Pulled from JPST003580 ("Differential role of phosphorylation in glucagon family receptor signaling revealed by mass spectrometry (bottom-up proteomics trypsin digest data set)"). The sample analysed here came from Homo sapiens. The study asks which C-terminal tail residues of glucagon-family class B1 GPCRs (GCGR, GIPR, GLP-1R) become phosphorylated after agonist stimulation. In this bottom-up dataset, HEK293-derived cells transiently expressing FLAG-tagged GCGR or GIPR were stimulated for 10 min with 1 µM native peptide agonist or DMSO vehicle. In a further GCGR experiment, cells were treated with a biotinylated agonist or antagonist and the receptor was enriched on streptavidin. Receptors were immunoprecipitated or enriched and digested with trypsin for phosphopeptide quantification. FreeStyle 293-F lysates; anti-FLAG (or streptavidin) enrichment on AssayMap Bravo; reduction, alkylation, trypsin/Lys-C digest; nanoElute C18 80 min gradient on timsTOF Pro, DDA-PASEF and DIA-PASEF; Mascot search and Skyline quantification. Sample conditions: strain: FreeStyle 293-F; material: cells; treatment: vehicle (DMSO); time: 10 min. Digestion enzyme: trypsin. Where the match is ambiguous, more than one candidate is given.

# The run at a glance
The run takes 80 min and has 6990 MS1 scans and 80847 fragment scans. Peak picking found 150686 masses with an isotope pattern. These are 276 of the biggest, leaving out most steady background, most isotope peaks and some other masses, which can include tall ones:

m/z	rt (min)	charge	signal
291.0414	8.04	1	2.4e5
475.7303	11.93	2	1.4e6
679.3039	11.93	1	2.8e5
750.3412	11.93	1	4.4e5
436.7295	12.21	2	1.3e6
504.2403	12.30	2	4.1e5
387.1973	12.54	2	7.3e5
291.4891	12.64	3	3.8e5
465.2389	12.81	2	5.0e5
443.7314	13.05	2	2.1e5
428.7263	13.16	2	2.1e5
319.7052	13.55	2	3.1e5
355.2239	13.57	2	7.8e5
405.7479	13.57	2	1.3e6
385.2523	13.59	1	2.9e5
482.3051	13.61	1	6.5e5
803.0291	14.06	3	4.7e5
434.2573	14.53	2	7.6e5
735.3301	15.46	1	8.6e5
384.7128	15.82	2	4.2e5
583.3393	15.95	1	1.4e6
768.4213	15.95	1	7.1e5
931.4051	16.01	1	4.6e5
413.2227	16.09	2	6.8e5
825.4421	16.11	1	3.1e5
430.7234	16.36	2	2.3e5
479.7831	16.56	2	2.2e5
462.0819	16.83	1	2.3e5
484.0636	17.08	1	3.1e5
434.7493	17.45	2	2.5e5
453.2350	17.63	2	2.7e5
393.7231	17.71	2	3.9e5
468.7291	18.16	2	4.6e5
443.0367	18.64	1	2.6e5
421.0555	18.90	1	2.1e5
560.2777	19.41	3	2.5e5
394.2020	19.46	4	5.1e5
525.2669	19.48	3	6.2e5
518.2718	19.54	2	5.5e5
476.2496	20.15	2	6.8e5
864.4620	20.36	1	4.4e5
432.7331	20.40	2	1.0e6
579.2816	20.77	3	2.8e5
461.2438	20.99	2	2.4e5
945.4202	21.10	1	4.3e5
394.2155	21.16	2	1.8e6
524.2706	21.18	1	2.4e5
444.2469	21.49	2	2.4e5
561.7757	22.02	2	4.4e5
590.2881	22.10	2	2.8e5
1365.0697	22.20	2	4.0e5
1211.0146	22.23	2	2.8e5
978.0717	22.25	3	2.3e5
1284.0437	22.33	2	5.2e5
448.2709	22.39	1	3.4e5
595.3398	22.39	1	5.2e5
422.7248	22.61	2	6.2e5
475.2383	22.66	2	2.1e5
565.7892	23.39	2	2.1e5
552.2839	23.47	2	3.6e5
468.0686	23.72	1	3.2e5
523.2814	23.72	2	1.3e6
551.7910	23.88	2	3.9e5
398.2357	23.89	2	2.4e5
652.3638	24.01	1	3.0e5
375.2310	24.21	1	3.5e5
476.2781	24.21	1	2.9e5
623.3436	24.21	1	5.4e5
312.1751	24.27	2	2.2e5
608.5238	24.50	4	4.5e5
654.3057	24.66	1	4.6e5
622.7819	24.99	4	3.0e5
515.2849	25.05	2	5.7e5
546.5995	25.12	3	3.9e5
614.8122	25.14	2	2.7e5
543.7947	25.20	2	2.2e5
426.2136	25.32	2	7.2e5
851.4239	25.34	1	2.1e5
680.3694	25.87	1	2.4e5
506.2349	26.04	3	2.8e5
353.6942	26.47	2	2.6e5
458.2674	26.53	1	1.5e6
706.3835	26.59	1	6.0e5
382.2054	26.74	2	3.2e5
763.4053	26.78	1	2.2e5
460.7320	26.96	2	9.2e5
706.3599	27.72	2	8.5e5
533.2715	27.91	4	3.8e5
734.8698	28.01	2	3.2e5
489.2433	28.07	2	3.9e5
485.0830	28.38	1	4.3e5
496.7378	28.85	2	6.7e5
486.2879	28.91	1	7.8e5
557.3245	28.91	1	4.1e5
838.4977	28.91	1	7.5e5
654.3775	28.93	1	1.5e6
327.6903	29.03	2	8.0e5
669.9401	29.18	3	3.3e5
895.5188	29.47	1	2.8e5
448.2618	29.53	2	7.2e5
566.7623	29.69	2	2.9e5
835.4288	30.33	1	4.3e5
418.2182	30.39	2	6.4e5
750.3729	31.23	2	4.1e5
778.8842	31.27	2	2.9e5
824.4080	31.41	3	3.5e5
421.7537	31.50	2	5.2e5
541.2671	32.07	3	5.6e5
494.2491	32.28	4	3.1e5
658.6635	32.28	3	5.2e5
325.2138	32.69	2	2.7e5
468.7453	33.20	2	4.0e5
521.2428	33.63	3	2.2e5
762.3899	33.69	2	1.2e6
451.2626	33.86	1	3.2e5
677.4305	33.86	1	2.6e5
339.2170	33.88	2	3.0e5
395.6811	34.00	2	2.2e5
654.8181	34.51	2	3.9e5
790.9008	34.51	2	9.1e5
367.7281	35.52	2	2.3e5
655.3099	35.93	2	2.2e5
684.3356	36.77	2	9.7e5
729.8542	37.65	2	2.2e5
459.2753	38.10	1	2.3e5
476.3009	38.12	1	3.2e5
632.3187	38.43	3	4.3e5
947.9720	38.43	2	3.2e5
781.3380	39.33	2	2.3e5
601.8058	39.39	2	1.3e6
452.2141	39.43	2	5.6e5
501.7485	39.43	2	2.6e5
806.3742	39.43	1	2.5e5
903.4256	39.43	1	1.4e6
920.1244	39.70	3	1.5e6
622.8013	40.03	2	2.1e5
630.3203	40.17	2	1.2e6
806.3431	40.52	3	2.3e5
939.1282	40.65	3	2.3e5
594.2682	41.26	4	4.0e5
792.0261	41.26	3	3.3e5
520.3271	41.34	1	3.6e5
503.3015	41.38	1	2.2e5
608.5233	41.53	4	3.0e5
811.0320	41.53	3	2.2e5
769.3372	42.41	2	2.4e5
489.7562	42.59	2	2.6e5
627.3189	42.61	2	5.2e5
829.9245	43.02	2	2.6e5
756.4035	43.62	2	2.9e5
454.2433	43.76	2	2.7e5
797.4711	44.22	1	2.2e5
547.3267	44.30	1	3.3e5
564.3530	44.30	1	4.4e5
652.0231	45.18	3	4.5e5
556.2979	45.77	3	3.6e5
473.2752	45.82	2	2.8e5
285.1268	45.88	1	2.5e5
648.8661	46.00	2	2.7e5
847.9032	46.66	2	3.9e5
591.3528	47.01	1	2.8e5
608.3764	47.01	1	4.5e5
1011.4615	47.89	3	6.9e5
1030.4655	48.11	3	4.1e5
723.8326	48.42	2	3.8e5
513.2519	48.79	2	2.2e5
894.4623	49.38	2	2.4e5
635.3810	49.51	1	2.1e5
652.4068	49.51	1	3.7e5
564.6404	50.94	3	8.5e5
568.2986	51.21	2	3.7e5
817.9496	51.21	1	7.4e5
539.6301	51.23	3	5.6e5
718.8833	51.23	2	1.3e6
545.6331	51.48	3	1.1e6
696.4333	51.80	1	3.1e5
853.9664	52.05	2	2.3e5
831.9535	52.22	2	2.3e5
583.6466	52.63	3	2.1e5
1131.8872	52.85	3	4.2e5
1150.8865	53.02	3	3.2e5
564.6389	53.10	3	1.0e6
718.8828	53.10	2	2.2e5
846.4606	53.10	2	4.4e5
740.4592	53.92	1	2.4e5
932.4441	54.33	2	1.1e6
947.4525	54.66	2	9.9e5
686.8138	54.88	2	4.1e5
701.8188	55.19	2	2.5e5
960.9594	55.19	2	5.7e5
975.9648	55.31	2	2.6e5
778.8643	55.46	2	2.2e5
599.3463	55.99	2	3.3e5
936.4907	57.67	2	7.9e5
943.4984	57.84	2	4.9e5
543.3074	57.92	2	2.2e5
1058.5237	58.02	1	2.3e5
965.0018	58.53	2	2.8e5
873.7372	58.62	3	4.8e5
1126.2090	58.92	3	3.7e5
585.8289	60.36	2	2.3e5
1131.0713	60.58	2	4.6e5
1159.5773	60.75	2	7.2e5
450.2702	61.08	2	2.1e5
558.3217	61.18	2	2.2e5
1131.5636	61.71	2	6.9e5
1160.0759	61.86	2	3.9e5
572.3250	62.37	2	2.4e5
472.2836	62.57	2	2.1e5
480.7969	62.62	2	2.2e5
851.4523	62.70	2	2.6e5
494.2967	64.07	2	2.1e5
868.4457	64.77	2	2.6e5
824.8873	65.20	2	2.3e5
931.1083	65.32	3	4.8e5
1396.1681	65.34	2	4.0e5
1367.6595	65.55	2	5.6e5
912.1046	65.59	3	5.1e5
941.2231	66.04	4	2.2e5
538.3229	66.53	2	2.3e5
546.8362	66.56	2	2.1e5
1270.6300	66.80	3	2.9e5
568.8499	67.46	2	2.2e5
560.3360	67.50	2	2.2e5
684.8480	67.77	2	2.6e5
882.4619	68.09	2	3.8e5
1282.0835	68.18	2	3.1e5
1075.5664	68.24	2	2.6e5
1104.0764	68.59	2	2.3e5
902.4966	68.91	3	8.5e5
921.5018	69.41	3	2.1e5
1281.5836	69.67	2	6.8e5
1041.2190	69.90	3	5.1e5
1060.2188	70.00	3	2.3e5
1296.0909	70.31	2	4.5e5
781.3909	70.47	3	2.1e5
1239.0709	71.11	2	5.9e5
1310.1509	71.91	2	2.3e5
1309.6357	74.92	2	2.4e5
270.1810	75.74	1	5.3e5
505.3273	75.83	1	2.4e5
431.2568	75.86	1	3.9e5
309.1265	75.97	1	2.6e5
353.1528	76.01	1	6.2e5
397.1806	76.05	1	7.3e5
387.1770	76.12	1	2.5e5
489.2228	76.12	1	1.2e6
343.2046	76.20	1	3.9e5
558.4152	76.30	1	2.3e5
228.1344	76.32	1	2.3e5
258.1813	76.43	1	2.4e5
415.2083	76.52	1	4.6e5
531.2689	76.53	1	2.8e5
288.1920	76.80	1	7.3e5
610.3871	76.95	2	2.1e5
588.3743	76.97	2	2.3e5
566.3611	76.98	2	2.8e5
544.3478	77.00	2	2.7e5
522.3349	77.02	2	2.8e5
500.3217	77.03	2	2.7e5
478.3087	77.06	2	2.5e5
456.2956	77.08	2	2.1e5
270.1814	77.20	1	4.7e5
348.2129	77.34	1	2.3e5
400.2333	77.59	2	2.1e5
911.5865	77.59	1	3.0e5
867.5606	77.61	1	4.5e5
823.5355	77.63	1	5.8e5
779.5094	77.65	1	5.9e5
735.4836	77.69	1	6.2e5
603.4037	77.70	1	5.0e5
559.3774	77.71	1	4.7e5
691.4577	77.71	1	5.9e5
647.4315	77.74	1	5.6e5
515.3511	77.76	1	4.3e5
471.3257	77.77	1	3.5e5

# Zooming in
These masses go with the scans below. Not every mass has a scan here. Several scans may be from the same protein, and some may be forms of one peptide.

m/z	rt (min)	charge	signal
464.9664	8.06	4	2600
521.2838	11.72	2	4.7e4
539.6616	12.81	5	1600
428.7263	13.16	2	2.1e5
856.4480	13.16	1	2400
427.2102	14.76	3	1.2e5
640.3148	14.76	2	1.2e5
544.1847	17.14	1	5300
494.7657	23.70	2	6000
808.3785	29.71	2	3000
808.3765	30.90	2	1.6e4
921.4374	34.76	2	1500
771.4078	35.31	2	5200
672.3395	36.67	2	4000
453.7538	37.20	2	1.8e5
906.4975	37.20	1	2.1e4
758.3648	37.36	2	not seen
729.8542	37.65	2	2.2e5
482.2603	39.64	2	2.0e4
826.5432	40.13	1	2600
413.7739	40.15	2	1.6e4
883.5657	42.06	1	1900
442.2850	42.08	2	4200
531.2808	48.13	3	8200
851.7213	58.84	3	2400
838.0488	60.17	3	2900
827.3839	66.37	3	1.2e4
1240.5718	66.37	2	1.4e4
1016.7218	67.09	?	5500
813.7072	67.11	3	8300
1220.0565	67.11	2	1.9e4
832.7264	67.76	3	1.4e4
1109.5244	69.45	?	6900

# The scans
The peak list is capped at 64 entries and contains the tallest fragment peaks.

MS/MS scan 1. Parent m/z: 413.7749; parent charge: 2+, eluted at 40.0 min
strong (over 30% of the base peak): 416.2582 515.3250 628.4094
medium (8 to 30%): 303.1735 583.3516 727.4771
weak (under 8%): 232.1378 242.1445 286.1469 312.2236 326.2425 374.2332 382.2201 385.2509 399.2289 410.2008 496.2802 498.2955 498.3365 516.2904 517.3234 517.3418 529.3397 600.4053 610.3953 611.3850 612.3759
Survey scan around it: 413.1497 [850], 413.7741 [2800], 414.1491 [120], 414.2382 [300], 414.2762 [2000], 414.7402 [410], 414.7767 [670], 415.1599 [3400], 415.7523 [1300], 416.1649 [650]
Peaks accounted for:
232.1378: y2
303.1735: y3
416.2582: y4
515.3250: y5
628.4094: y6
727.4771: y7
312.2236: b3
286.1469: y3-NH3
399.2289: y4-NH3
498.2955: y5-NH3
611.3850: y6-NH3
326.2425: int LVL
Call: VVLVLAGR, confident, 99%
Source protein: Large ribosomal subunit protein eL27 (RPL27, P61353)

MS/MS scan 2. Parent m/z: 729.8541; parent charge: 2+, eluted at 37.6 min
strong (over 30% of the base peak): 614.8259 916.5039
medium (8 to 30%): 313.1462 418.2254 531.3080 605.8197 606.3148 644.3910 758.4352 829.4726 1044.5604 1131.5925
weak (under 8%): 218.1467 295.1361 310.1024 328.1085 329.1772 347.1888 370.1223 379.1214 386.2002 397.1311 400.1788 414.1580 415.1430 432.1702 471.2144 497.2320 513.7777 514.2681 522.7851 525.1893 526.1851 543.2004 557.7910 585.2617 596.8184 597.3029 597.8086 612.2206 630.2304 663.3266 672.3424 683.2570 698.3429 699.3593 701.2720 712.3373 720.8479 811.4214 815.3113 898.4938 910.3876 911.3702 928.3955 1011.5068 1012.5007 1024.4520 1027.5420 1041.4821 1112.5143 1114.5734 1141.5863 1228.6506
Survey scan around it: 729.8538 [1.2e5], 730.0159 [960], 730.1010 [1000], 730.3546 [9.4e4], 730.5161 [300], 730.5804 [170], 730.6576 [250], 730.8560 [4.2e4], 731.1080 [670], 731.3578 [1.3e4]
Peaks accounted for:
218.1467: y2
347.1888: y3
418.2254: y4
531.3080: y5
644.3910: y6
758.4352: y7
829.4726: y8
916.5039: y9
1044.5604: y10
522.7851: y10^2
1131.5925: y11
1228.6506: y12
614.8259: y12^2
672.3424: y13^2
328.1085: b3
415.1430: b4
543.2004: b5
630.2304: b6
701.2720: b7
815.3113: b8
928.3955: b9
1041.4821: b10
1112.5143: b11
329.1772: y3-H2O
898.4938: y9-H2O
1027.5420: y10-NH3
513.7777: y10-H2O^2
514.2681: y10-NH3^2
1114.5734: y11-NH3
557.7910: y11-NH3^2
605.8197: y12-H2O^2
606.3148: y12-NH3^2
663.3266: y13-H2O^2
310.1024: b3-H2O
397.1311: b4-H2O
525.1893: b5-H2O
612.2206: b6-H2O
683.2570: b7-H2O
910.3876: b9-H2O
911.3702: b9-NH3
1024.4520: b10-NH3
720.8479: precursor-H2O^2
295.1361: int PSQ-H2O
313.1462: int PSQ
386.2002: int SANL
400.1788: int PSQS
471.2144: int PSQSA
585.2617: int PSQSAN
Call: DDPSQSANLLAEAK, confident, 99%
Source protein: Immunoglobulin G-binding protein A (spa, P38507, Staphylococcus aureus), a common contaminant

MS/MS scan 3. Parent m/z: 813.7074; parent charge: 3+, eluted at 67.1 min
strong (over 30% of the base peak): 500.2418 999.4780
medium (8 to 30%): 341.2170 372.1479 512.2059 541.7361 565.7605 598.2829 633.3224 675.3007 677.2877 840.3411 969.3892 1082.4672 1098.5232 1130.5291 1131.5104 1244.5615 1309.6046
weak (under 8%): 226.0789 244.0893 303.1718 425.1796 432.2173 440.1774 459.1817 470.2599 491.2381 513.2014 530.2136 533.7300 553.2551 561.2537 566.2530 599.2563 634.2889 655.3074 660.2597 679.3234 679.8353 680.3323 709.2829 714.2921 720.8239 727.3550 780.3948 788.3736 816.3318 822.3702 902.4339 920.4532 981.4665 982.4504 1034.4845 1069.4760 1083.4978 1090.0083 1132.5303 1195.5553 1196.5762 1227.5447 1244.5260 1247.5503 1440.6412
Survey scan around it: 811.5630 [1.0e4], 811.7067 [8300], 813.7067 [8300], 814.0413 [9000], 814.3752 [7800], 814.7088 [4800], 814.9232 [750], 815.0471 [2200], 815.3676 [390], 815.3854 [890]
Peaks accounted for:
303.1718: y2
432.2173: y3
561.2537: y4
675.3007: y5
788.3736: y6
902.4339: y7
999.4780: y8
500.2418: y8^2
1130.5291: y9
565.7605: y9^2
1244.5615: y10
679.3234: y11^2
1034.4845: y17^2
1098.5232: y18^2
244.0893: b2
372.1479: b3
459.1817: b4
530.2136: b5
677.2877: b6
840.3411: b7
969.3892: b8
1082.4672: b9
1195.5553: b10
1309.6046: b11
1440.6412: b12
981.4665: y8-H2O
982.4504: y8-NH3
491.2381: y8-H2O^2
1227.5447: y10-NH3
727.3550: y12-NH3^2
1090.0083: y18-NH3^2
226.0789: b2-H2O
512.2059: b5-H2O
513.2014: b5-NH3
660.2597: b6-NH3
341.2170: int ILN
440.1774: int FYE
470.2599: int EILN
Call: DQQSAFYEILNMPNLNEEQR, confident, 99%
Source protein: Immunoglobulin G-binding protein A (spa, P38507, Staphylococcus aureus), a common contaminant

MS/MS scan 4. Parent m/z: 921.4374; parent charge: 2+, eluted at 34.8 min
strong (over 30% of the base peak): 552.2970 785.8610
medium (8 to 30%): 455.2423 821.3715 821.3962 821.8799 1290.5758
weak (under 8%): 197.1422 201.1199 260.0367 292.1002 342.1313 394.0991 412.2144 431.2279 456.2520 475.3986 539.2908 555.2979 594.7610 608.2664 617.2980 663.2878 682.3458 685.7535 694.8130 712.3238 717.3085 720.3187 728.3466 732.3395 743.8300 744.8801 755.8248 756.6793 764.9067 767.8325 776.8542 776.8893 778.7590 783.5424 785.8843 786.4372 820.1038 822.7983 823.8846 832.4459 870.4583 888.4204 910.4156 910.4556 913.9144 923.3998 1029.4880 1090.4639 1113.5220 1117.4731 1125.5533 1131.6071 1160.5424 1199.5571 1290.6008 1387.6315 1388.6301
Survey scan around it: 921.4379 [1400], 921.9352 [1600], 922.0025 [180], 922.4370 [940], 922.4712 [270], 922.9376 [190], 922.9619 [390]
Peaks accounted for:
455.2423: y4
552.2970: y5
712.3238: y6
910.4156: y8
1125.5533: y10
785.8610: y14^2
821.3962: y15^2
201.1199: b2
456.2520: b5
717.3085: b7
1029.4880: b10
1290.5758: b12
1387.6315: b13
728.3466: y13-H2O^2
776.8542: y14-H2O^2
539.2908: b6-H2O
1113.5220: b11-NH3
1388.6301: b13 13C
Call: TVAPSTC(cam)SKPTC(cam)PPPEL, confident, 99%

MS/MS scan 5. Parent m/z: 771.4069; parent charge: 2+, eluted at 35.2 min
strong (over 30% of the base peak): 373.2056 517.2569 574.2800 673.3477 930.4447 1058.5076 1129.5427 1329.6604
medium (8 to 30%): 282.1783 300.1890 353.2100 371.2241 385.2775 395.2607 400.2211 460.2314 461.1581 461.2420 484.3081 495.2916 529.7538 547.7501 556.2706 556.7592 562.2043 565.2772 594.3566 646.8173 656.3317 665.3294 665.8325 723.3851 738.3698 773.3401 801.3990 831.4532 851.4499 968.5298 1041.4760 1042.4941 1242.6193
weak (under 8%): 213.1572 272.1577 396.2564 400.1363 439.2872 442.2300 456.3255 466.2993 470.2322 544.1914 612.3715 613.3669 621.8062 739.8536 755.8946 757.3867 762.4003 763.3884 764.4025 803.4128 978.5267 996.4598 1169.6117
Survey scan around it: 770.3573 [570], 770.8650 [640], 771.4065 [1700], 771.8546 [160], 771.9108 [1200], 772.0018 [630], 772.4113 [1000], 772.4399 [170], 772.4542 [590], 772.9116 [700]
Peaks accounted for:
373.2056: y3
460.2314: y4
517.2569: y5
574.2800: y6
673.3477: y7
801.3990: y8
930.4447: y9
1058.5076: y10
529.7538: y10^2
1129.5427: y11
565.2772: y11^2
1242.6193: y12
621.8062: y12^2
1329.6604: y13
665.3294: y13^2
213.1572: b2
300.1890: b3
484.3081: b5
612.3715: b6
968.5298: b9
1169.6117: b12
442.2300: y4-H2O
556.2706: y6-H2O
656.3317: y7-NH3
1041.4760: y10-NH3
556.7592: y11-NH3^2
282.1783: b3-H2O
395.2607: b4-H2O
466.2993: b5-H2O
594.3566: b6-H2O
723.3851: b7-H2O
851.4499: b8-H2O
762.4003: precursor-H2O^2
272.1577: int SLA
665.8325: y13^2 13C
Call: VLSLAQEQVGGSPEK, confident, 99%
Source protein: Complement C4-A (C4A, P0C0L4) (or a close relative)

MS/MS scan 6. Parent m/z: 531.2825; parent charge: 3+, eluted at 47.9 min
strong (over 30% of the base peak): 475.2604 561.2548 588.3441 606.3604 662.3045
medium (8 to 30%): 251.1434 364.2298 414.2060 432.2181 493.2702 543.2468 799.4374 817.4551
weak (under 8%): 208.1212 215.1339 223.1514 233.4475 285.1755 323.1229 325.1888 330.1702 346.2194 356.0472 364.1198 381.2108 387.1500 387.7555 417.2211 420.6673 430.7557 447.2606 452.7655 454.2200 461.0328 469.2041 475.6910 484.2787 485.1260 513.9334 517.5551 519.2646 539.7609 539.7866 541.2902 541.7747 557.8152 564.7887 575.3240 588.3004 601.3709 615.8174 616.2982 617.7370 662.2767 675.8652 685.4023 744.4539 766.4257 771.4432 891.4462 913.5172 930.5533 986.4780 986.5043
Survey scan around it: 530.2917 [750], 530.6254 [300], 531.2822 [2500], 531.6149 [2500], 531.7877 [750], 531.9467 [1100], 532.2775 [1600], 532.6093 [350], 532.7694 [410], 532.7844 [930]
Peaks accounted for:
432.2181: y3
561.2548: y4
662.3045: y5
986.4780: y8
493.2702: b4
606.3604: b5
817.4551: b7
930.5533: b8
414.2060: y3-H2O
543.2468: y4-H2O
541.2902: y9-H2O^2
541.7747: y9-NH3^2
475.2604: b4-H2O
588.3441: b5-H2O
685.4023: b6-H2O
799.4374: b7-H2O
913.5172: b8-NH3
215.1339: a2
364.2298: int ILH
387.1500: int EEQ
Call: EILHLPNLTEEQR, confident, 99%
Source protein: Immunoglobulin G-binding protein A (spa, P38507, Staphylococcus aureus), a common contaminant

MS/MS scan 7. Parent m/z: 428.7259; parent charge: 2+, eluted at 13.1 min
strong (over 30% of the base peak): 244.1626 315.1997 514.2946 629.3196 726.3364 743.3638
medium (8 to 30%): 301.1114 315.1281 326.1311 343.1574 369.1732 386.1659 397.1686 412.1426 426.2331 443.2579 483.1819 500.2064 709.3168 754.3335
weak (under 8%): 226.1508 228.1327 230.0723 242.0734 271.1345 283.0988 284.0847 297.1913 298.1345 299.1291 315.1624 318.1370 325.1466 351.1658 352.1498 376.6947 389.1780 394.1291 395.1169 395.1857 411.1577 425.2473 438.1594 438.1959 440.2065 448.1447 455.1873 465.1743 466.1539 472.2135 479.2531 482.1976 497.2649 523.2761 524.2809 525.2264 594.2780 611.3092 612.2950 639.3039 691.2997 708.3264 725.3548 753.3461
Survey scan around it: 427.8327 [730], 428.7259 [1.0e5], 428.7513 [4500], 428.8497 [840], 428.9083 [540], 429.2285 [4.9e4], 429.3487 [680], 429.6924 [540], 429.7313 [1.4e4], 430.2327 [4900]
Peaks accounted for:
244.1626: y2
315.1997: y3
443.2579: y4
514.2946: y5
629.3196: y6
315.1624: y6^2
743.3638: y7
228.1327: b2
343.1574: b3
226.1508: y2-H2O
297.1913: y3-H2O
425.2473: y4-H2O
426.2331: y4-NH3
497.2649: y5-NH3
611.3092: y6-H2O
612.2950: y6-NH3
725.3548: y7-H2O
726.3364: y7-NH3
325.1466: b3-H2O
326.1311: b3-NH3
397.1686: b4-NH3
525.2264: b5-NH3
301.1114: int NDA
315.1281: int DAQ
386.1659: int DAQA
Call: LNDAQAPK, confident, 99%
Source protein: Immunoglobulin G-binding protein A (spa, P38507, Staphylococcus aureus), a common contaminant

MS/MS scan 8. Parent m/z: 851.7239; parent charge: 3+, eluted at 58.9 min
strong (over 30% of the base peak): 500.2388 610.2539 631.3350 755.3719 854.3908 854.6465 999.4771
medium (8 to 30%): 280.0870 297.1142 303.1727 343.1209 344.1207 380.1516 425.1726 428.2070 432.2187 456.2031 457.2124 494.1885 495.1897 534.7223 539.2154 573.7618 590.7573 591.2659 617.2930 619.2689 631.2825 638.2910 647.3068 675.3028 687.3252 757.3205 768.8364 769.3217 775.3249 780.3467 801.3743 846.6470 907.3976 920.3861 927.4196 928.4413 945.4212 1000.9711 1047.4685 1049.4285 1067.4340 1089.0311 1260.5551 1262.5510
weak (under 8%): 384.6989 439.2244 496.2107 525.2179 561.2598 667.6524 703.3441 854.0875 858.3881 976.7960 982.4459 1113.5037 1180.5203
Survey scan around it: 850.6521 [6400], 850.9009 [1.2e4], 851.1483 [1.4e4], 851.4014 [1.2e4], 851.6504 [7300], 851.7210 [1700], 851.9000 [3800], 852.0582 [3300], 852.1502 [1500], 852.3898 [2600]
Peaks accounted for:
303.1727: y2
432.2187: y3
561.2598: y4
675.3028: y5
999.4771: y8
500.2388: y8^2
573.7618: y9^2
1260.5551: y10
687.3252: y11^2
775.3249: b6
1067.4340: b8
1180.5203: b9
982.4459: y8-NH3
1047.4685: y17-NH3^2
297.1142: b2-H2O
425.1726: b3-H2O
539.2154: b4-H2O
610.2539: b5-H2O
757.3205: b6-H2O
920.3861: b7-H2O
1049.4285: b8-H2O
439.2244: int PNLN
Call: E(cam)QQNAFYEILNM(ox)PNLNEEQR, doubtful, 30%; alternatively (cam)-EQQNAFYEILNM(ox)PNLNEEQR, doubtful, 25%
Too few site-determining ions to place the modification firmly.
Source protein: Immunoglobulin G-binding protein A (spa, P38507, Staphylococcus aureus), a common contaminant, if the peptide is right

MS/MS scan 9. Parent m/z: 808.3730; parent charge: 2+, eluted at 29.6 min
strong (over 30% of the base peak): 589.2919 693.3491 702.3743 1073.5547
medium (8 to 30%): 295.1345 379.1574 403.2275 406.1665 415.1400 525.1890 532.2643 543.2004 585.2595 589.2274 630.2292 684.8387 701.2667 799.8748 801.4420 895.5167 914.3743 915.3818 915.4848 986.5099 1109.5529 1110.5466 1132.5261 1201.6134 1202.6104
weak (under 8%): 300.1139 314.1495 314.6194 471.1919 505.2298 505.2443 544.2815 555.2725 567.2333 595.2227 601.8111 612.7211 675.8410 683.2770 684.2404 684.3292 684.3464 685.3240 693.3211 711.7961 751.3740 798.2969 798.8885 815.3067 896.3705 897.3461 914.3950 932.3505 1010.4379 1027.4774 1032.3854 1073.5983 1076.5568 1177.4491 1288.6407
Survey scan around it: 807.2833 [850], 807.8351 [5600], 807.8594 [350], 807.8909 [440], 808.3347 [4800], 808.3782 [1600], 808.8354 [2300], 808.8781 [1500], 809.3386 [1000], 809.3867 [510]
Peaks accounted for:
403.2275: y3
532.2643: y4
589.2919: y5
702.3743: y6
801.4420: y7
915.4848: y8
986.5099: y9
1073.5547: y10
1201.6134: y11
1288.6407: y12
693.3491: y13^2
415.1400: b4
543.2004: b5
630.2292: b6
701.2667: b7
815.3067: b8
914.3950: b9
1027.4774: b10
684.3464: y13-H2O^2
684.8387: y13-NH3^2
525.1890: b5-H2O
684.2404: b7-NH3
798.2969: b8-NH3
896.3705: b9-H2O
897.3461: b9-NH3
1010.4379: b10-NH3
300.1139: a3
799.8748: precursor-NH3^2
585.2595: int PSQSAN
1202.6104: y11 13C
Call: DDPSQSANVLGEAQK(cam), doubtful, 30%; alternatively DDPSQSANVLGE(cam)AQK, doubtful, 20%
Too few site-determining ions to place the modification firmly.
Source protein: Immunoglobulin G-binding protein A (spa, P38507, Staphylococcus aureus), a common contaminant, if the peptide is right

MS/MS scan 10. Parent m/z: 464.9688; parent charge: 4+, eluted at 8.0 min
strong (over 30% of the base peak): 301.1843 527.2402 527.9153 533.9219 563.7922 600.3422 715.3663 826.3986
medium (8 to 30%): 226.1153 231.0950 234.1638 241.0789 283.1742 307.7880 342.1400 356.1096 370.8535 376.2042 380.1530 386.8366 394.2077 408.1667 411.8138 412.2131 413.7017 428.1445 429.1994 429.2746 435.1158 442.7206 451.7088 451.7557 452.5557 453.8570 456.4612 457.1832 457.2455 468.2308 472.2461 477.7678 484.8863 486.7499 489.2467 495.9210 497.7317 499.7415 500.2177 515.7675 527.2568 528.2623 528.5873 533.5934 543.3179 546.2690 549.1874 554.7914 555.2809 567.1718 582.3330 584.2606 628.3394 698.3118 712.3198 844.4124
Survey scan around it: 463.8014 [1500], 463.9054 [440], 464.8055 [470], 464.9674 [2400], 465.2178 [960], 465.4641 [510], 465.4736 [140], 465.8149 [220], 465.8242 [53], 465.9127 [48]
Peaks accounted for:
301.1843: y3
429.2746: y4
543.3179: y5
600.3422: y6
715.3663: y7
844.4124: y8
486.7499: y9^2
563.7922: y11^2
376.2042: y11^3
533.5934: y15^3
283.1742: y3-H2O
826.3986: y8-H2O
413.7017: y8-H2O^2
554.7914: y11-H2O^2
555.2809: y11-NH3^2
241.0789: b2-H2O
356.1096: b3-H2O
231.0950: a2
412.2131: int PGKE
527.2402: int PGKED
584.2606: int PGKEDG
Call: EEDN(deam)NKPGKEDGNKPGK, tentative, 40%; alternatively EEDNN(deam)KPGKEDGNKPGK, tentative, 40%; alternatively EEDNNKPGKEDGNKPGK selected as M+1, doubtful, 10%
Deamidation and a 13C precursor both add about 1 Da.
Source protein: Immunoglobulin G-binding protein A (spa, P38507, Staphylococcus aureus), a common contaminant

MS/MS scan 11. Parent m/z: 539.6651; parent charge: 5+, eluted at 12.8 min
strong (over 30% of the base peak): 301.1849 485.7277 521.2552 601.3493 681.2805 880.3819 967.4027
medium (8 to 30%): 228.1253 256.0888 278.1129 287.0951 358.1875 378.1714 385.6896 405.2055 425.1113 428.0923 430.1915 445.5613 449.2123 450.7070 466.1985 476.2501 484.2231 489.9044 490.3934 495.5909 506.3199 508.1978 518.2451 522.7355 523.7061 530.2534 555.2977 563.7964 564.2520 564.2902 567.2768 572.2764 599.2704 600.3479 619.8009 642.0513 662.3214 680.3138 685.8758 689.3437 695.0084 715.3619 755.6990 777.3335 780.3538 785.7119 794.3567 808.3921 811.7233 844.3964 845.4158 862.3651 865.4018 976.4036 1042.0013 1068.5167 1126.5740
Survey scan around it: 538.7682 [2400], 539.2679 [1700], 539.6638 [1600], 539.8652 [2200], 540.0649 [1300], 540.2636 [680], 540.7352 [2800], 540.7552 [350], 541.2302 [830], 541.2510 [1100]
Peaks accounted for:
301.1849: y3
600.3479: y6
715.3619: y7
358.1875: y7^2
844.3964: y8
1126.5740: y11
563.7964: y11^2
755.6990: b21^3
601.3493: y6 13C
Call: LNDAQAPKEEDNNKPGKEDGNKPGK selected as M+1, tentative, 45%; alternatively LN(deam)DAQAPKEEDNNKPGKEDGNKPGK, doubtful, 5%
Deamidation and a 13C precursor both add about 1 Da.
Source protein: Immunoglobulin G-binding protein A (spa, P38507, Staphylococcus aureus), a common contaminant, if the peptide is right

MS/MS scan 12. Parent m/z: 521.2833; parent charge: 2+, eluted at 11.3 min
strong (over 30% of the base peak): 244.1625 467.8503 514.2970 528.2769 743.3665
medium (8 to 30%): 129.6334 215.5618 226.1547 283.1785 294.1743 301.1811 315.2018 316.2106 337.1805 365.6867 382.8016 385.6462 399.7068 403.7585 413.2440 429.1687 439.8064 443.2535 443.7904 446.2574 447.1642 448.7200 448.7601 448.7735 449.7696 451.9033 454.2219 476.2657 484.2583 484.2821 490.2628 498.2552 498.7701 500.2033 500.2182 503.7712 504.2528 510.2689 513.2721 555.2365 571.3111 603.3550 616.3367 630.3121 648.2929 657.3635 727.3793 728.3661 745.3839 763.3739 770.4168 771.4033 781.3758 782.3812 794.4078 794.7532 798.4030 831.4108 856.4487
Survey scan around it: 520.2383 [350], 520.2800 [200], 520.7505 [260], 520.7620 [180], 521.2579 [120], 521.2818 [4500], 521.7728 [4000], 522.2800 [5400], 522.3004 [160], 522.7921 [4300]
Compared with scan 7, this peptide measures about 185.11 Da heavier. The peaks in common include that scan's y2, y3, y4, y5 and y7. Moved by the same mass: scan 7's b2 to 413.2440 (b3 here), b3 to 528.2769 (b4 here).
Peaks accounted for:
244.1625: y2
315.2018: y3
443.2535: y4
514.2970: y5
743.3665: y7
856.4487: y8
413.2440: b3
528.2769: b4
727.3793: b6
798.4030: b7
399.7068: b7^2
226.1547: y2-H2O
510.2689: b4-H2O
781.3758: b7-NH3
770.4168: a7
429.1687: int NDAQ
Call: (cam)-KLNDAQAPK, fairly confident, 85%
Source protein: Immunoglobulin G-binding protein A (spa, P38507, Staphylococcus aureus), a common contaminant

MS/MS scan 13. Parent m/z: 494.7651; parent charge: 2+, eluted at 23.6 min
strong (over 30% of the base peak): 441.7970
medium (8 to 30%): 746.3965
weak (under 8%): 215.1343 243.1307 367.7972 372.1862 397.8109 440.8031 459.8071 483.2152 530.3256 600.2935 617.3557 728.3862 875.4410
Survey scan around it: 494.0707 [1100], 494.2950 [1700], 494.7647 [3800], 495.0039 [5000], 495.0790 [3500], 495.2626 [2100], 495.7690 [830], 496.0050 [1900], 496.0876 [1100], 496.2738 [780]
Peaks accounted for:
746.3965: y7
875.4410: y8
243.1307: b2
728.3862: y7-H2O
Call: LELSVD(cam)GAK, doubtful, 30%; alternatively LEELLSER, doubtful, 20%
Different peptides fit this precursor.
Source protein: Complement C4-A (C4A, P0C0L4) (or a close relative), if the peptide is right

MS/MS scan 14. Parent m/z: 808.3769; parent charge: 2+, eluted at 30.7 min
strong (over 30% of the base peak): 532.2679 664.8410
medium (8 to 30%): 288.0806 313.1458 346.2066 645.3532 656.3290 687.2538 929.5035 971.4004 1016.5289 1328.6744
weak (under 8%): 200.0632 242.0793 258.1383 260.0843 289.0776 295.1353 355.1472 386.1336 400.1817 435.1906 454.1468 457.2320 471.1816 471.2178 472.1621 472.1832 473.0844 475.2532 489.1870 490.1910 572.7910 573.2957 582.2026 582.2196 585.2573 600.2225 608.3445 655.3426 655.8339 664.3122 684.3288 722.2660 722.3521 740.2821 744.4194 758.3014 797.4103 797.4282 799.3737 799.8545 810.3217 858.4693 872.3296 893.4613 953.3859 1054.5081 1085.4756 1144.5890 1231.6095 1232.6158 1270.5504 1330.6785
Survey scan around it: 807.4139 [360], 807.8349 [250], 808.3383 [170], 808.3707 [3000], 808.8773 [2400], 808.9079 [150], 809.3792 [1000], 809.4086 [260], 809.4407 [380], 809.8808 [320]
Peaks accounted for:
346.2066: y3
475.2532: y4
532.2679: y5
645.3532: y6
744.4194: y7
858.4693: y8
929.5035: y9
1016.5289: y10
1144.5890: y11
572.7910: y11^2
1231.6095: y12
1328.6744: y13
664.8410: y13^2
722.3521: y14^2
288.0806: b2
472.1621: b4
600.2225: b5
687.2538: b6
872.3296: b8
971.4004: b9
1270.5504: b12
457.2320: y4-H2O
655.8339: y13-H2O^2
656.3290: y13-NH3^2
582.2196: b5-H2O
740.2821: b7-H2O
953.3859: b9-H2O
260.0843: a2
799.3737: precursor-H2O^2
799.8545: precursor-NH3^2
400.1817: int PSQS
471.2178: int PSQSA
585.2573: int PSQSAN
Call: (cam)-DDPSQSANVLGEAQK, leaning, 80%; alternatively D(cam)DPSQSANVLGEAQK, doubtful, 5%
Too few site-determining ions to place the modification firmly.
Source protein: Immunoglobulin G-binding protein A (spa, P38507, Staphylococcus aureus), a common contaminant

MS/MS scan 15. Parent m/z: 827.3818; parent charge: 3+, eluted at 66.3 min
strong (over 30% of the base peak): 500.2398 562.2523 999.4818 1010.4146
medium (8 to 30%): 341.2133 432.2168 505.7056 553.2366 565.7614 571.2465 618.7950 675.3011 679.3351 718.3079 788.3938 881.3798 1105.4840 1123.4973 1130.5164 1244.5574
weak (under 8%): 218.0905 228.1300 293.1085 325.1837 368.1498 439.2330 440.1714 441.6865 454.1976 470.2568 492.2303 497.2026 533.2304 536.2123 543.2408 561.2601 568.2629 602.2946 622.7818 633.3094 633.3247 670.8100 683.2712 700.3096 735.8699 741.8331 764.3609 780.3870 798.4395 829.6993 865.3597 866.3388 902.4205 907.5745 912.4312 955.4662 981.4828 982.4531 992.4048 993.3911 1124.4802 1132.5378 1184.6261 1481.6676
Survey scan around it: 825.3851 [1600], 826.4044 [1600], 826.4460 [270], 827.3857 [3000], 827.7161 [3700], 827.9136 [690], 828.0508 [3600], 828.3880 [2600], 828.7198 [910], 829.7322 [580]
Peaks accounted for:
432.2168: y3
561.2601: y4
675.3011: y5
788.3938: y6
902.4205: y7
999.4818: y8
500.2398: y8^2
1130.5164: y9
565.7614: y9^2
1244.5574: y10
622.7818: y10^2
679.3351: y11^2
735.8699: y12^2
955.4662: y15^2
571.2465: b5
718.3079: b6
881.3798: b7
1010.4146: b8
1123.4973: b9
1481.6676: b12
543.2408: y4-H2O
981.4828: y8-H2O
982.4531: y8-NH3
670.8100: y11-NH3^2
368.1498: b3-H2O
553.2366: b5-H2O
700.3096: b6-H2O
992.4048: b8-H2O
993.3911: b8-NH3
1105.4840: b9-H2O
293.1085: int YE
325.1837: int PNL
341.2133: int ILN
470.2568: int EILN
Call: EQQNAFYEILNMPNLNEEQR, confident, 99%
Source protein: Immunoglobulin G-binding protein A (spa, P38507, Staphylococcus aureus), a common contaminant

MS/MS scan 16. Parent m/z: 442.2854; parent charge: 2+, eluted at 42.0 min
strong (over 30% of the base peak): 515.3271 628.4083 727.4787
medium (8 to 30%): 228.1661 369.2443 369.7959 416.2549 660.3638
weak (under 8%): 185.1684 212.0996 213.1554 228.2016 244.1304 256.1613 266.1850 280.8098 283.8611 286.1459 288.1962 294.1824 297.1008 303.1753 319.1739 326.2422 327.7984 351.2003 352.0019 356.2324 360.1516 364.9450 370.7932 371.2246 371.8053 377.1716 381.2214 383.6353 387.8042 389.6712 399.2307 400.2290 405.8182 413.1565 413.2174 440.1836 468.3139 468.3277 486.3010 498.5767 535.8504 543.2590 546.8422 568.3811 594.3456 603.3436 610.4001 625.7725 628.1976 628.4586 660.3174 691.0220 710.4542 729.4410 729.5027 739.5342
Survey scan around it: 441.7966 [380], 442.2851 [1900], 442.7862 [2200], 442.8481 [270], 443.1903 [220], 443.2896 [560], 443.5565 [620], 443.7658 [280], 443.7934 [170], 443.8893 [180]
Against scan 1, this peptide measures about 57.02 Da heavier. Shared peaks include scan 1's y3, y4, y5, y6 and y7. Shifted by that mass: that scan's b3 to 369.2443.
Peaks accounted for:
303.1753: y3
416.2549: y4
515.3271: y5
628.4083: y6
727.4787: y7
256.1613: b2
369.2443: b3
468.3139: b4
286.1459: y3-NH3
399.2307: y4-NH3
710.4542: y7-NH3
228.1661: a2
326.2422: int LVL
Call: (cam)-VVLVLAGR, fairly confident, 85%
Source protein: Large ribosomal subunit protein eL27 (RPL27, P61353)

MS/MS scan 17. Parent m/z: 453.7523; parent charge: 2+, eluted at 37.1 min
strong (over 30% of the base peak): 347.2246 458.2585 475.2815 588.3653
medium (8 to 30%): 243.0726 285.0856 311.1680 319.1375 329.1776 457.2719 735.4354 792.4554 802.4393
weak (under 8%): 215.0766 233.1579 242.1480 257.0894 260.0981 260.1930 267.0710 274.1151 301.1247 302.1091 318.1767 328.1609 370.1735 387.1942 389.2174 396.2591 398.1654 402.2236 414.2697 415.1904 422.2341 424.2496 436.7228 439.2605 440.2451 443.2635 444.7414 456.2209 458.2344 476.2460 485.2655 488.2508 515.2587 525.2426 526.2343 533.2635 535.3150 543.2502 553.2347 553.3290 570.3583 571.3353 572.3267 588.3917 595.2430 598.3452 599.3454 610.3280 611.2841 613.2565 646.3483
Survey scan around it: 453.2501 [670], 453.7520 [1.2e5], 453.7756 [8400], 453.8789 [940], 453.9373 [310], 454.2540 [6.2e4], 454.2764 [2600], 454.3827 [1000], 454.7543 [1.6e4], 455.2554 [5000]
Peaks accounted for:
260.1930: y2
347.2246: y3
475.2815: y4
588.3653: y5
735.4354: y6
792.4554: y7
319.1375: b3
457.2719: y4-H2O
458.2585: y4-NH3
570.3583: y5-H2O
571.3353: y5-NH3
301.1247: b3-H2O
302.1091: b3-NH3
415.1904: b4-NH3
543.2502: b5-NH3
444.7414: precursor-H2O^2
242.1480: int IQ
311.1680: int IQS-H2O
318.1767: int GFI
329.1776: int IQS
389.2174: int FIQ
476.2460: int FIQS
Call: NGFIQSLK, confident, 99%
Source protein: Immunoglobulin G-binding protein A (spa, P38507, Staphylococcus aureus), a common contaminant

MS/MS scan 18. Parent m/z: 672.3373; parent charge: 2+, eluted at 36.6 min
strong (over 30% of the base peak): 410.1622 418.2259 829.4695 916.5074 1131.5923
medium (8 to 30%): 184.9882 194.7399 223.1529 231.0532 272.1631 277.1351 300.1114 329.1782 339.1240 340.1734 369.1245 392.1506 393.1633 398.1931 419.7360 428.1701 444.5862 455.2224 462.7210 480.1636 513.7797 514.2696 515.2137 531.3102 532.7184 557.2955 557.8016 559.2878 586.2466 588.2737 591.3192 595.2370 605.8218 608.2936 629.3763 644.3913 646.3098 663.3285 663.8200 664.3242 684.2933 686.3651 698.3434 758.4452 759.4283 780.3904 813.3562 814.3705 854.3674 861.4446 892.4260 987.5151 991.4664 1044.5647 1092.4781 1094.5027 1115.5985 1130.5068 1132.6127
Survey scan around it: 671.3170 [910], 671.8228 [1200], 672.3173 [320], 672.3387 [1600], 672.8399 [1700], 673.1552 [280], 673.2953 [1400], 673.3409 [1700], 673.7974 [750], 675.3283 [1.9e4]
Compared with scan 2, this peptide measures about 115.03 Da lighter. Recurring here: that scan's y4, y5, y6, y7, y8, y9, y10 and y11. Shifted by that mass: scan 2's b4 to 300.1114 (b3 here), b5 to 428.1701 (b4 here), b7 to 586.2466 (b6 here), b9 to 813.3562 (b8 here).
Peaks accounted for:
418.2259: y4
531.3102: y5
644.3913: y6
758.4452: y7
829.4695: y8
916.5074: y9
1044.5647: y10
1131.5923: y11
300.1114: b3
428.1701: b4
515.2137: b5
586.2466: b6
813.3562: b8
329.1782: y3-H2O
513.7797: y10-H2O^2
514.2696: y10-NH3^2
557.2955: y11-H2O^2
605.8218: y12-H2O^2
410.1622: b4-H2O
663.3285: precursor-H2O^2
663.8200: precursor-NH3^2
664.3242: precursor-NH3^2 13C
Call: DPSQSANLLAEAK, confident, 99%
Source protein: Immunoglobulin G-binding protein A (spa, P38507, Staphylococcus aureus), a common contaminant

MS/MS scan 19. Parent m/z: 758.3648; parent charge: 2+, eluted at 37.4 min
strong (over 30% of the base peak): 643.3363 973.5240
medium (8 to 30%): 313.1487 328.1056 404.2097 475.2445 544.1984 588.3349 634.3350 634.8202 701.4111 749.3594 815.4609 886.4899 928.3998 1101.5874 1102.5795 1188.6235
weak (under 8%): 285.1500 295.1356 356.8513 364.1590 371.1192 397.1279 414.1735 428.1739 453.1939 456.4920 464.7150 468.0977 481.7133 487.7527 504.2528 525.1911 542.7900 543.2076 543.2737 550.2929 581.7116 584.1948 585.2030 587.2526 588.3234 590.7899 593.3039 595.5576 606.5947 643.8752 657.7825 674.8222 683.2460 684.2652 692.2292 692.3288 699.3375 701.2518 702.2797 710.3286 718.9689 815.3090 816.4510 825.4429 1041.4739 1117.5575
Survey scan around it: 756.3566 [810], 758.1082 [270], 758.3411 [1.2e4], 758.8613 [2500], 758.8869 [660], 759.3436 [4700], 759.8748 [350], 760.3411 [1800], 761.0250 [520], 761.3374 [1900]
Against scan 2, the neutral mass is about 57.02 Da heavier. Recurring here: that scan's b3, b5, b8, b9 and b10. Moved by the same mass: that scan's y3 to 404.2097, y4 to 475.2445, y5 to 588.3349, y6 to 701.4111, y7 to 815.4609.
Peaks accounted for:
404.2097: y3
475.2445: y4
588.3349: y5
701.4111: y6
815.4609: y7
886.4899: y8
973.5240: y9
1101.5874: y10
1188.6235: y11
643.3363: y12^2
328.1056: b3
543.2076: b5
815.3090: b8
928.3998: b9
1041.4739: b10
542.7900: y10-NH3^2
634.3350: y12-H2O^2
634.8202: y12-NH3^2
692.3288: y13-NH3^2
397.1279: b4-H2O
525.1911: b5-H2O
683.2460: b7-H2O
749.3594: precursor-H2O^2
295.1356: int PSQ-H2O
313.1487: int PSQ
428.1739: int DPSQ
Call: DDPSQSANLLAE(cam)AK, leaning, 70%
Source protein: Immunoglobulin G-binding protein A (spa, P38507, Staphylococcus aureus), a common contaminant, if the peptide is right

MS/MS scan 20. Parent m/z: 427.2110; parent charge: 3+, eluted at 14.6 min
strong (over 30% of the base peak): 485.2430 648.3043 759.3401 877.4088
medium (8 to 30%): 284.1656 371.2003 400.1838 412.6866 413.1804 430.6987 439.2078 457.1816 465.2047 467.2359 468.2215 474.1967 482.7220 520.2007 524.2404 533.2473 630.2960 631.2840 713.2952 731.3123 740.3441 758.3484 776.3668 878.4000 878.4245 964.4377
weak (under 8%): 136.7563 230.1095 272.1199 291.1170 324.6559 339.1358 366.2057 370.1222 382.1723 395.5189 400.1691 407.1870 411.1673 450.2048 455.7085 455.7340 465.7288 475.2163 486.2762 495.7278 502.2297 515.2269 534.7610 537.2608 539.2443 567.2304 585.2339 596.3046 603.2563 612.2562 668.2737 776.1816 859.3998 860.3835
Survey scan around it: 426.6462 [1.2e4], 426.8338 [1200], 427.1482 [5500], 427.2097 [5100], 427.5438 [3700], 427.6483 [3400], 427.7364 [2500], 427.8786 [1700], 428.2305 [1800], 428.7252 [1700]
Peaks accounted for:
284.1656: y2
371.2003: y3
485.2430: y4
648.3043: y5
324.6559: y5^2
776.3668: y6
877.4088: y7
439.2078: y7^2
964.4377: y8
482.7220: y8^2
533.2473: y9^2
467.2359: y4-H2O
630.2960: y5-H2O
631.2840: y5-NH3
758.3484: y6-H2O
759.3401: y6-NH3
859.3998: y7-H2O
860.3835: y7-NH3
430.6987: y7-NH3^2
524.2404: y9-H2O^2
230.1095: int TQ
339.1358: int NSH
Call: TLTSTQYNSHK, confident, 99%

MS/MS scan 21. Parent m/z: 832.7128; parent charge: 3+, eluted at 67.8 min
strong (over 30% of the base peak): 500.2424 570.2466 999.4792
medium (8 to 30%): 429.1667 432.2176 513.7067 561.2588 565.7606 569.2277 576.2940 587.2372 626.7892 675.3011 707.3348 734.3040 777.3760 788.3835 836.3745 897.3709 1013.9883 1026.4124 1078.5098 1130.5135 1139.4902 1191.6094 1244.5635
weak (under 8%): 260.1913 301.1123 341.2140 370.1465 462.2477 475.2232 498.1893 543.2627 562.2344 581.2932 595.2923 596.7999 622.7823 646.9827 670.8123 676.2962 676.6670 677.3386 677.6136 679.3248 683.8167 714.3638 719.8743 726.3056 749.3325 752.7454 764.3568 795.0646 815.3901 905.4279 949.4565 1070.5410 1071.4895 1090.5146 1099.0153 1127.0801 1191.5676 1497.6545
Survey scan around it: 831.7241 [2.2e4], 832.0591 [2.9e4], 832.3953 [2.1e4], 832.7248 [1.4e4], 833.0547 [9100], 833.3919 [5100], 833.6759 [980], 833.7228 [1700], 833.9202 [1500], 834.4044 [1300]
Peaks accounted for:
432.2176: y3
561.2588: y4
675.3011: y5
788.3835: y6
999.4792: y8
500.2424: y8^2
1130.5135: y9
565.7606: y9^2
1244.5635: y10
622.7823: y10^2
679.3248: y11^2
301.1123: b2
429.1667: b3
587.2372: b5
734.3040: b6
897.3709: b7
1026.4124: b8
1139.4902: b9
1497.6545: b12
670.8123: y11-NH3^2
498.1893: b4-H2O
569.2277: b5-H2O
341.2140: int ILN
Call: (cam)-DQQSAFYEILNMPNLNEEQR, doubtful, 35%; alternatively D(cam)QQSAFYEILNMPNLNEEQR, doubtful, 25%
Too few site-determining ions to place the modification firmly.
Source protein: Immunoglobulin G-binding protein A (spa, P38507, Staphylococcus aureus), a common contaminant, if the peptide is right

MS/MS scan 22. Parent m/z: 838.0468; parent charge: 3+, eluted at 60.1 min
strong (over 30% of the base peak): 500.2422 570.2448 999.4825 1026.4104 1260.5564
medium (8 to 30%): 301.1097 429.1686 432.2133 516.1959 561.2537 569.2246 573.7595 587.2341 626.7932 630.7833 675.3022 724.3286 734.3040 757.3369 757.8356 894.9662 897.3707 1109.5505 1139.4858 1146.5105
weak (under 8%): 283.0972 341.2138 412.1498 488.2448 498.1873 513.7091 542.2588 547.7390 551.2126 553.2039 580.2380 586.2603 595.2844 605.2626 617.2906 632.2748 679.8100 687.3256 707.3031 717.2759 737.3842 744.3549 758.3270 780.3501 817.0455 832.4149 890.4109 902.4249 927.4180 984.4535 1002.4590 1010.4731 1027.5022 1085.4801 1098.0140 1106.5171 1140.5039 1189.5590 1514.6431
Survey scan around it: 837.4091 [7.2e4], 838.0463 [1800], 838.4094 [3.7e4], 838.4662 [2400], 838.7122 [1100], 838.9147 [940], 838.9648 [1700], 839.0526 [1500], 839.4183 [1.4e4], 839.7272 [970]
Relative to scan 3, this peptide measures about 73.02 Da heavier. The peaks in common include scan 3's y3, y4, y5, y7, y8 and y8^2.
Peaks accounted for:
432.2133: y3
561.2537: y4
675.3022: y5
902.4249: y7
999.4825: y8
500.2422: y8^2
1146.5105: y9
573.7595: y9^2
1260.5564: y10
630.7833: y10^2
687.3256: y11^2
1106.5171: y18^2
301.1097: b2
429.1686: b3
516.1959: b4
587.2341: b5
734.3040: b6
897.3707: b7
1026.4104: b8
1139.4858: b9
1098.0140: y18-NH3^2
283.0972: b2-H2O
412.1498: b3-NH3
498.1873: b4-H2O
569.2246: b5-H2O
717.2759: b6-NH3
341.2138: int ILN
Call: (cam)-DQQSAFYEILNM(ox)PNLNEEQR, leaning, 65%; alternatively D(cam)QQSAFYEILNM(ox)PNLNEEQR, doubtful, 5%
Too few site-determining ions to place the modification firmly.
Source protein: Immunoglobulin G-binding protein A (spa, P38507, Staphylococcus aureus), a common contaminant, if the peptide is right

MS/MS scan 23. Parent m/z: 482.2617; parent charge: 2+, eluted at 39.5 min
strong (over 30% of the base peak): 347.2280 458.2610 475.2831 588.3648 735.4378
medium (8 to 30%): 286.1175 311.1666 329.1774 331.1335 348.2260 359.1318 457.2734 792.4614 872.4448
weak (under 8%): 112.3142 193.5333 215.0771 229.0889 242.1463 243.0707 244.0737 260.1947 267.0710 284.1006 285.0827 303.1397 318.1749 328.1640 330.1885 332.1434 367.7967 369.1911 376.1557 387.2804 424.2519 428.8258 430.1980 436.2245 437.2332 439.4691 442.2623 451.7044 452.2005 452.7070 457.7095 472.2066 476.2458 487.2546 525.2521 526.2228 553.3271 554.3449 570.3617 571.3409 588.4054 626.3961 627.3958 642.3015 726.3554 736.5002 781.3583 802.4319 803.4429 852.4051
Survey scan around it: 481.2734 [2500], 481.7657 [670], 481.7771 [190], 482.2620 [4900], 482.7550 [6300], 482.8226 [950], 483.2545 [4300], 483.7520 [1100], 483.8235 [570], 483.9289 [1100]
Compared with scan 17, the neutral mass is about 57.02 Da heavier. Recurring here: scan 17's y2, y3, y4, y5, y6 and y7. Shifted by that mass: scan 17's b3 to 376.1557.
Peaks accounted for:
260.1947: y2
347.2280: y3
475.2831: y4
588.3648: y5
735.4378: y6
792.4614: y7
229.0889: b2
376.1557: b3
457.2734: y4-H2O
458.2610: y4-NH3
570.3617: y5-H2O
571.3409: y5-NH3
359.1318: b3-NH3
472.2066: b4-NH3
242.1463: int IQ
311.1666: int IQS-H2O
329.1774: int IQS
442.2623: int IQSL
476.2458: int FIQS
Call: (cam)-NGFIQSLK, fairly confident, 85%
Source protein: Immunoglobulin G-binding protein A (spa, P38507, Staphylococcus aureus), a common contaminant

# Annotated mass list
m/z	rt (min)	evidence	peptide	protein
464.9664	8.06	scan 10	EEDN(deam)NKPGKEDGNKPGK (uncertain)	spa of Staphylococcus aureus, a contaminant
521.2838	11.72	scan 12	(cam)-KLNDAQAPK	spa of Staphylococcus aureus, a contaminant
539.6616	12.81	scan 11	LNDAQAPKEEDNNKPGKEDGNKPGK selected as M+1 (only a guess)	spa of Staphylococcus aureus, a contaminant, if the peptide is right
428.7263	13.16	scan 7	LNDAQAPK	spa of Staphylococcus aureus, a contaminant
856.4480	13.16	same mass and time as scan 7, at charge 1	LNDAQAPK	spa of Staphylococcus aureus, a contaminant
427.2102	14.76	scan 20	TLTSTQYNSHK	-
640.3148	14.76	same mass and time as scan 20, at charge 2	TLTSTQYNSHK	-
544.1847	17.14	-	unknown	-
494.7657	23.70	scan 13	LELSVD(cam)GAK (only a guess)	C4A (or a close relative), if the peptide is right
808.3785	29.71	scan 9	DDPSQSANVLGEAQK(cam) (only a guess)	spa of Staphylococcus aureus, a contaminant, if the peptide is right
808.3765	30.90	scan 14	(cam)-DDPSQSANVLGEAQK (site uncertain)	spa of Staphylococcus aureus, a contaminant
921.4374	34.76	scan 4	TVAPSTC(cam)SKPTC(cam)PPPEL	-
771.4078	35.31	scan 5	VLSLAQEQVGGSPEK	C4A (or a close relative)
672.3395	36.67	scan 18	DPSQSANLLAEAK	spa of Staphylococcus aureus, a contaminant
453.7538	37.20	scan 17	NGFIQSLK	spa of Staphylococcus aureus, a contaminant
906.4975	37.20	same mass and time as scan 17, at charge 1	NGFIQSLK	spa of Staphylococcus aureus, a contaminant
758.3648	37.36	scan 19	DDPSQSANLLAE(cam)AK (uncertain)	spa of Staphylococcus aureus, a contaminant, if the peptide is right
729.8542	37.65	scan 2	DDPSQSANLLAEAK	spa of Staphylococcus aureus, a contaminant
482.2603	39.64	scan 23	(cam)-NGFIQSLK	spa of Staphylococcus aureus, a contaminant
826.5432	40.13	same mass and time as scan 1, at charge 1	VVLVLAGR	RPL27
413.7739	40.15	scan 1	VVLVLAGR	RPL27
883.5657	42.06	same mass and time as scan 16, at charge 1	(cam)-VVLVLAGR	RPL27
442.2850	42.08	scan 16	(cam)-VVLVLAGR	RPL27
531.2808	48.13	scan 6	EILHLPNLTEEQR	spa of Staphylococcus aureus, a contaminant
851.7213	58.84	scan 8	E(cam)QQNAFYEILNM(ox)PNLNEEQR (only a guess)	spa of Staphylococcus aureus, a contaminant, if the peptide is right
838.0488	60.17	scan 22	(cam)-DQQSAFYEILNM(ox)PNLNEEQR (uncertain)	spa of Staphylococcus aureus, a contaminant, if the peptide is right
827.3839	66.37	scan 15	EQQNAFYEILNMPNLNEEQR	spa of Staphylococcus aureus, a contaminant
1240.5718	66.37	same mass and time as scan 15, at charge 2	EQQNAFYEILNMPNLNEEQR	spa of Staphylococcus aureus, a contaminant
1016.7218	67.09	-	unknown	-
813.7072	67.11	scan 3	DQQSAFYEILNMPNLNEEQR	spa of Staphylococcus aureus, a contaminant
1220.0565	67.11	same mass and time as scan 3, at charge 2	DQQSAFYEILNMPNLNEEQR	spa of Staphylococcus aureus, a contaminant
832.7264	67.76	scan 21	(cam)-DQQSAFYEILNMPNLNEEQR (only a guess)	spa of Staphylococcus aureus, a contaminant, if the peptide is right
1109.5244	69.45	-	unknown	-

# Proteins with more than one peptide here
- Scans 2, 3, 6, 7, 10, 12, 14, 15, 17, 18 and 23: 10 peptides of Immunoglobulin G-binding protein A (spa, P38507, Staphylococcus aureus), a common contaminant. These scans cover residues 62-84, 103-122, 161-180, 189-202, 261-269, 284-296 and 328-344 of its 508 residues. Scans 8, 9, 11, 19, 21 and 22 may belong here too.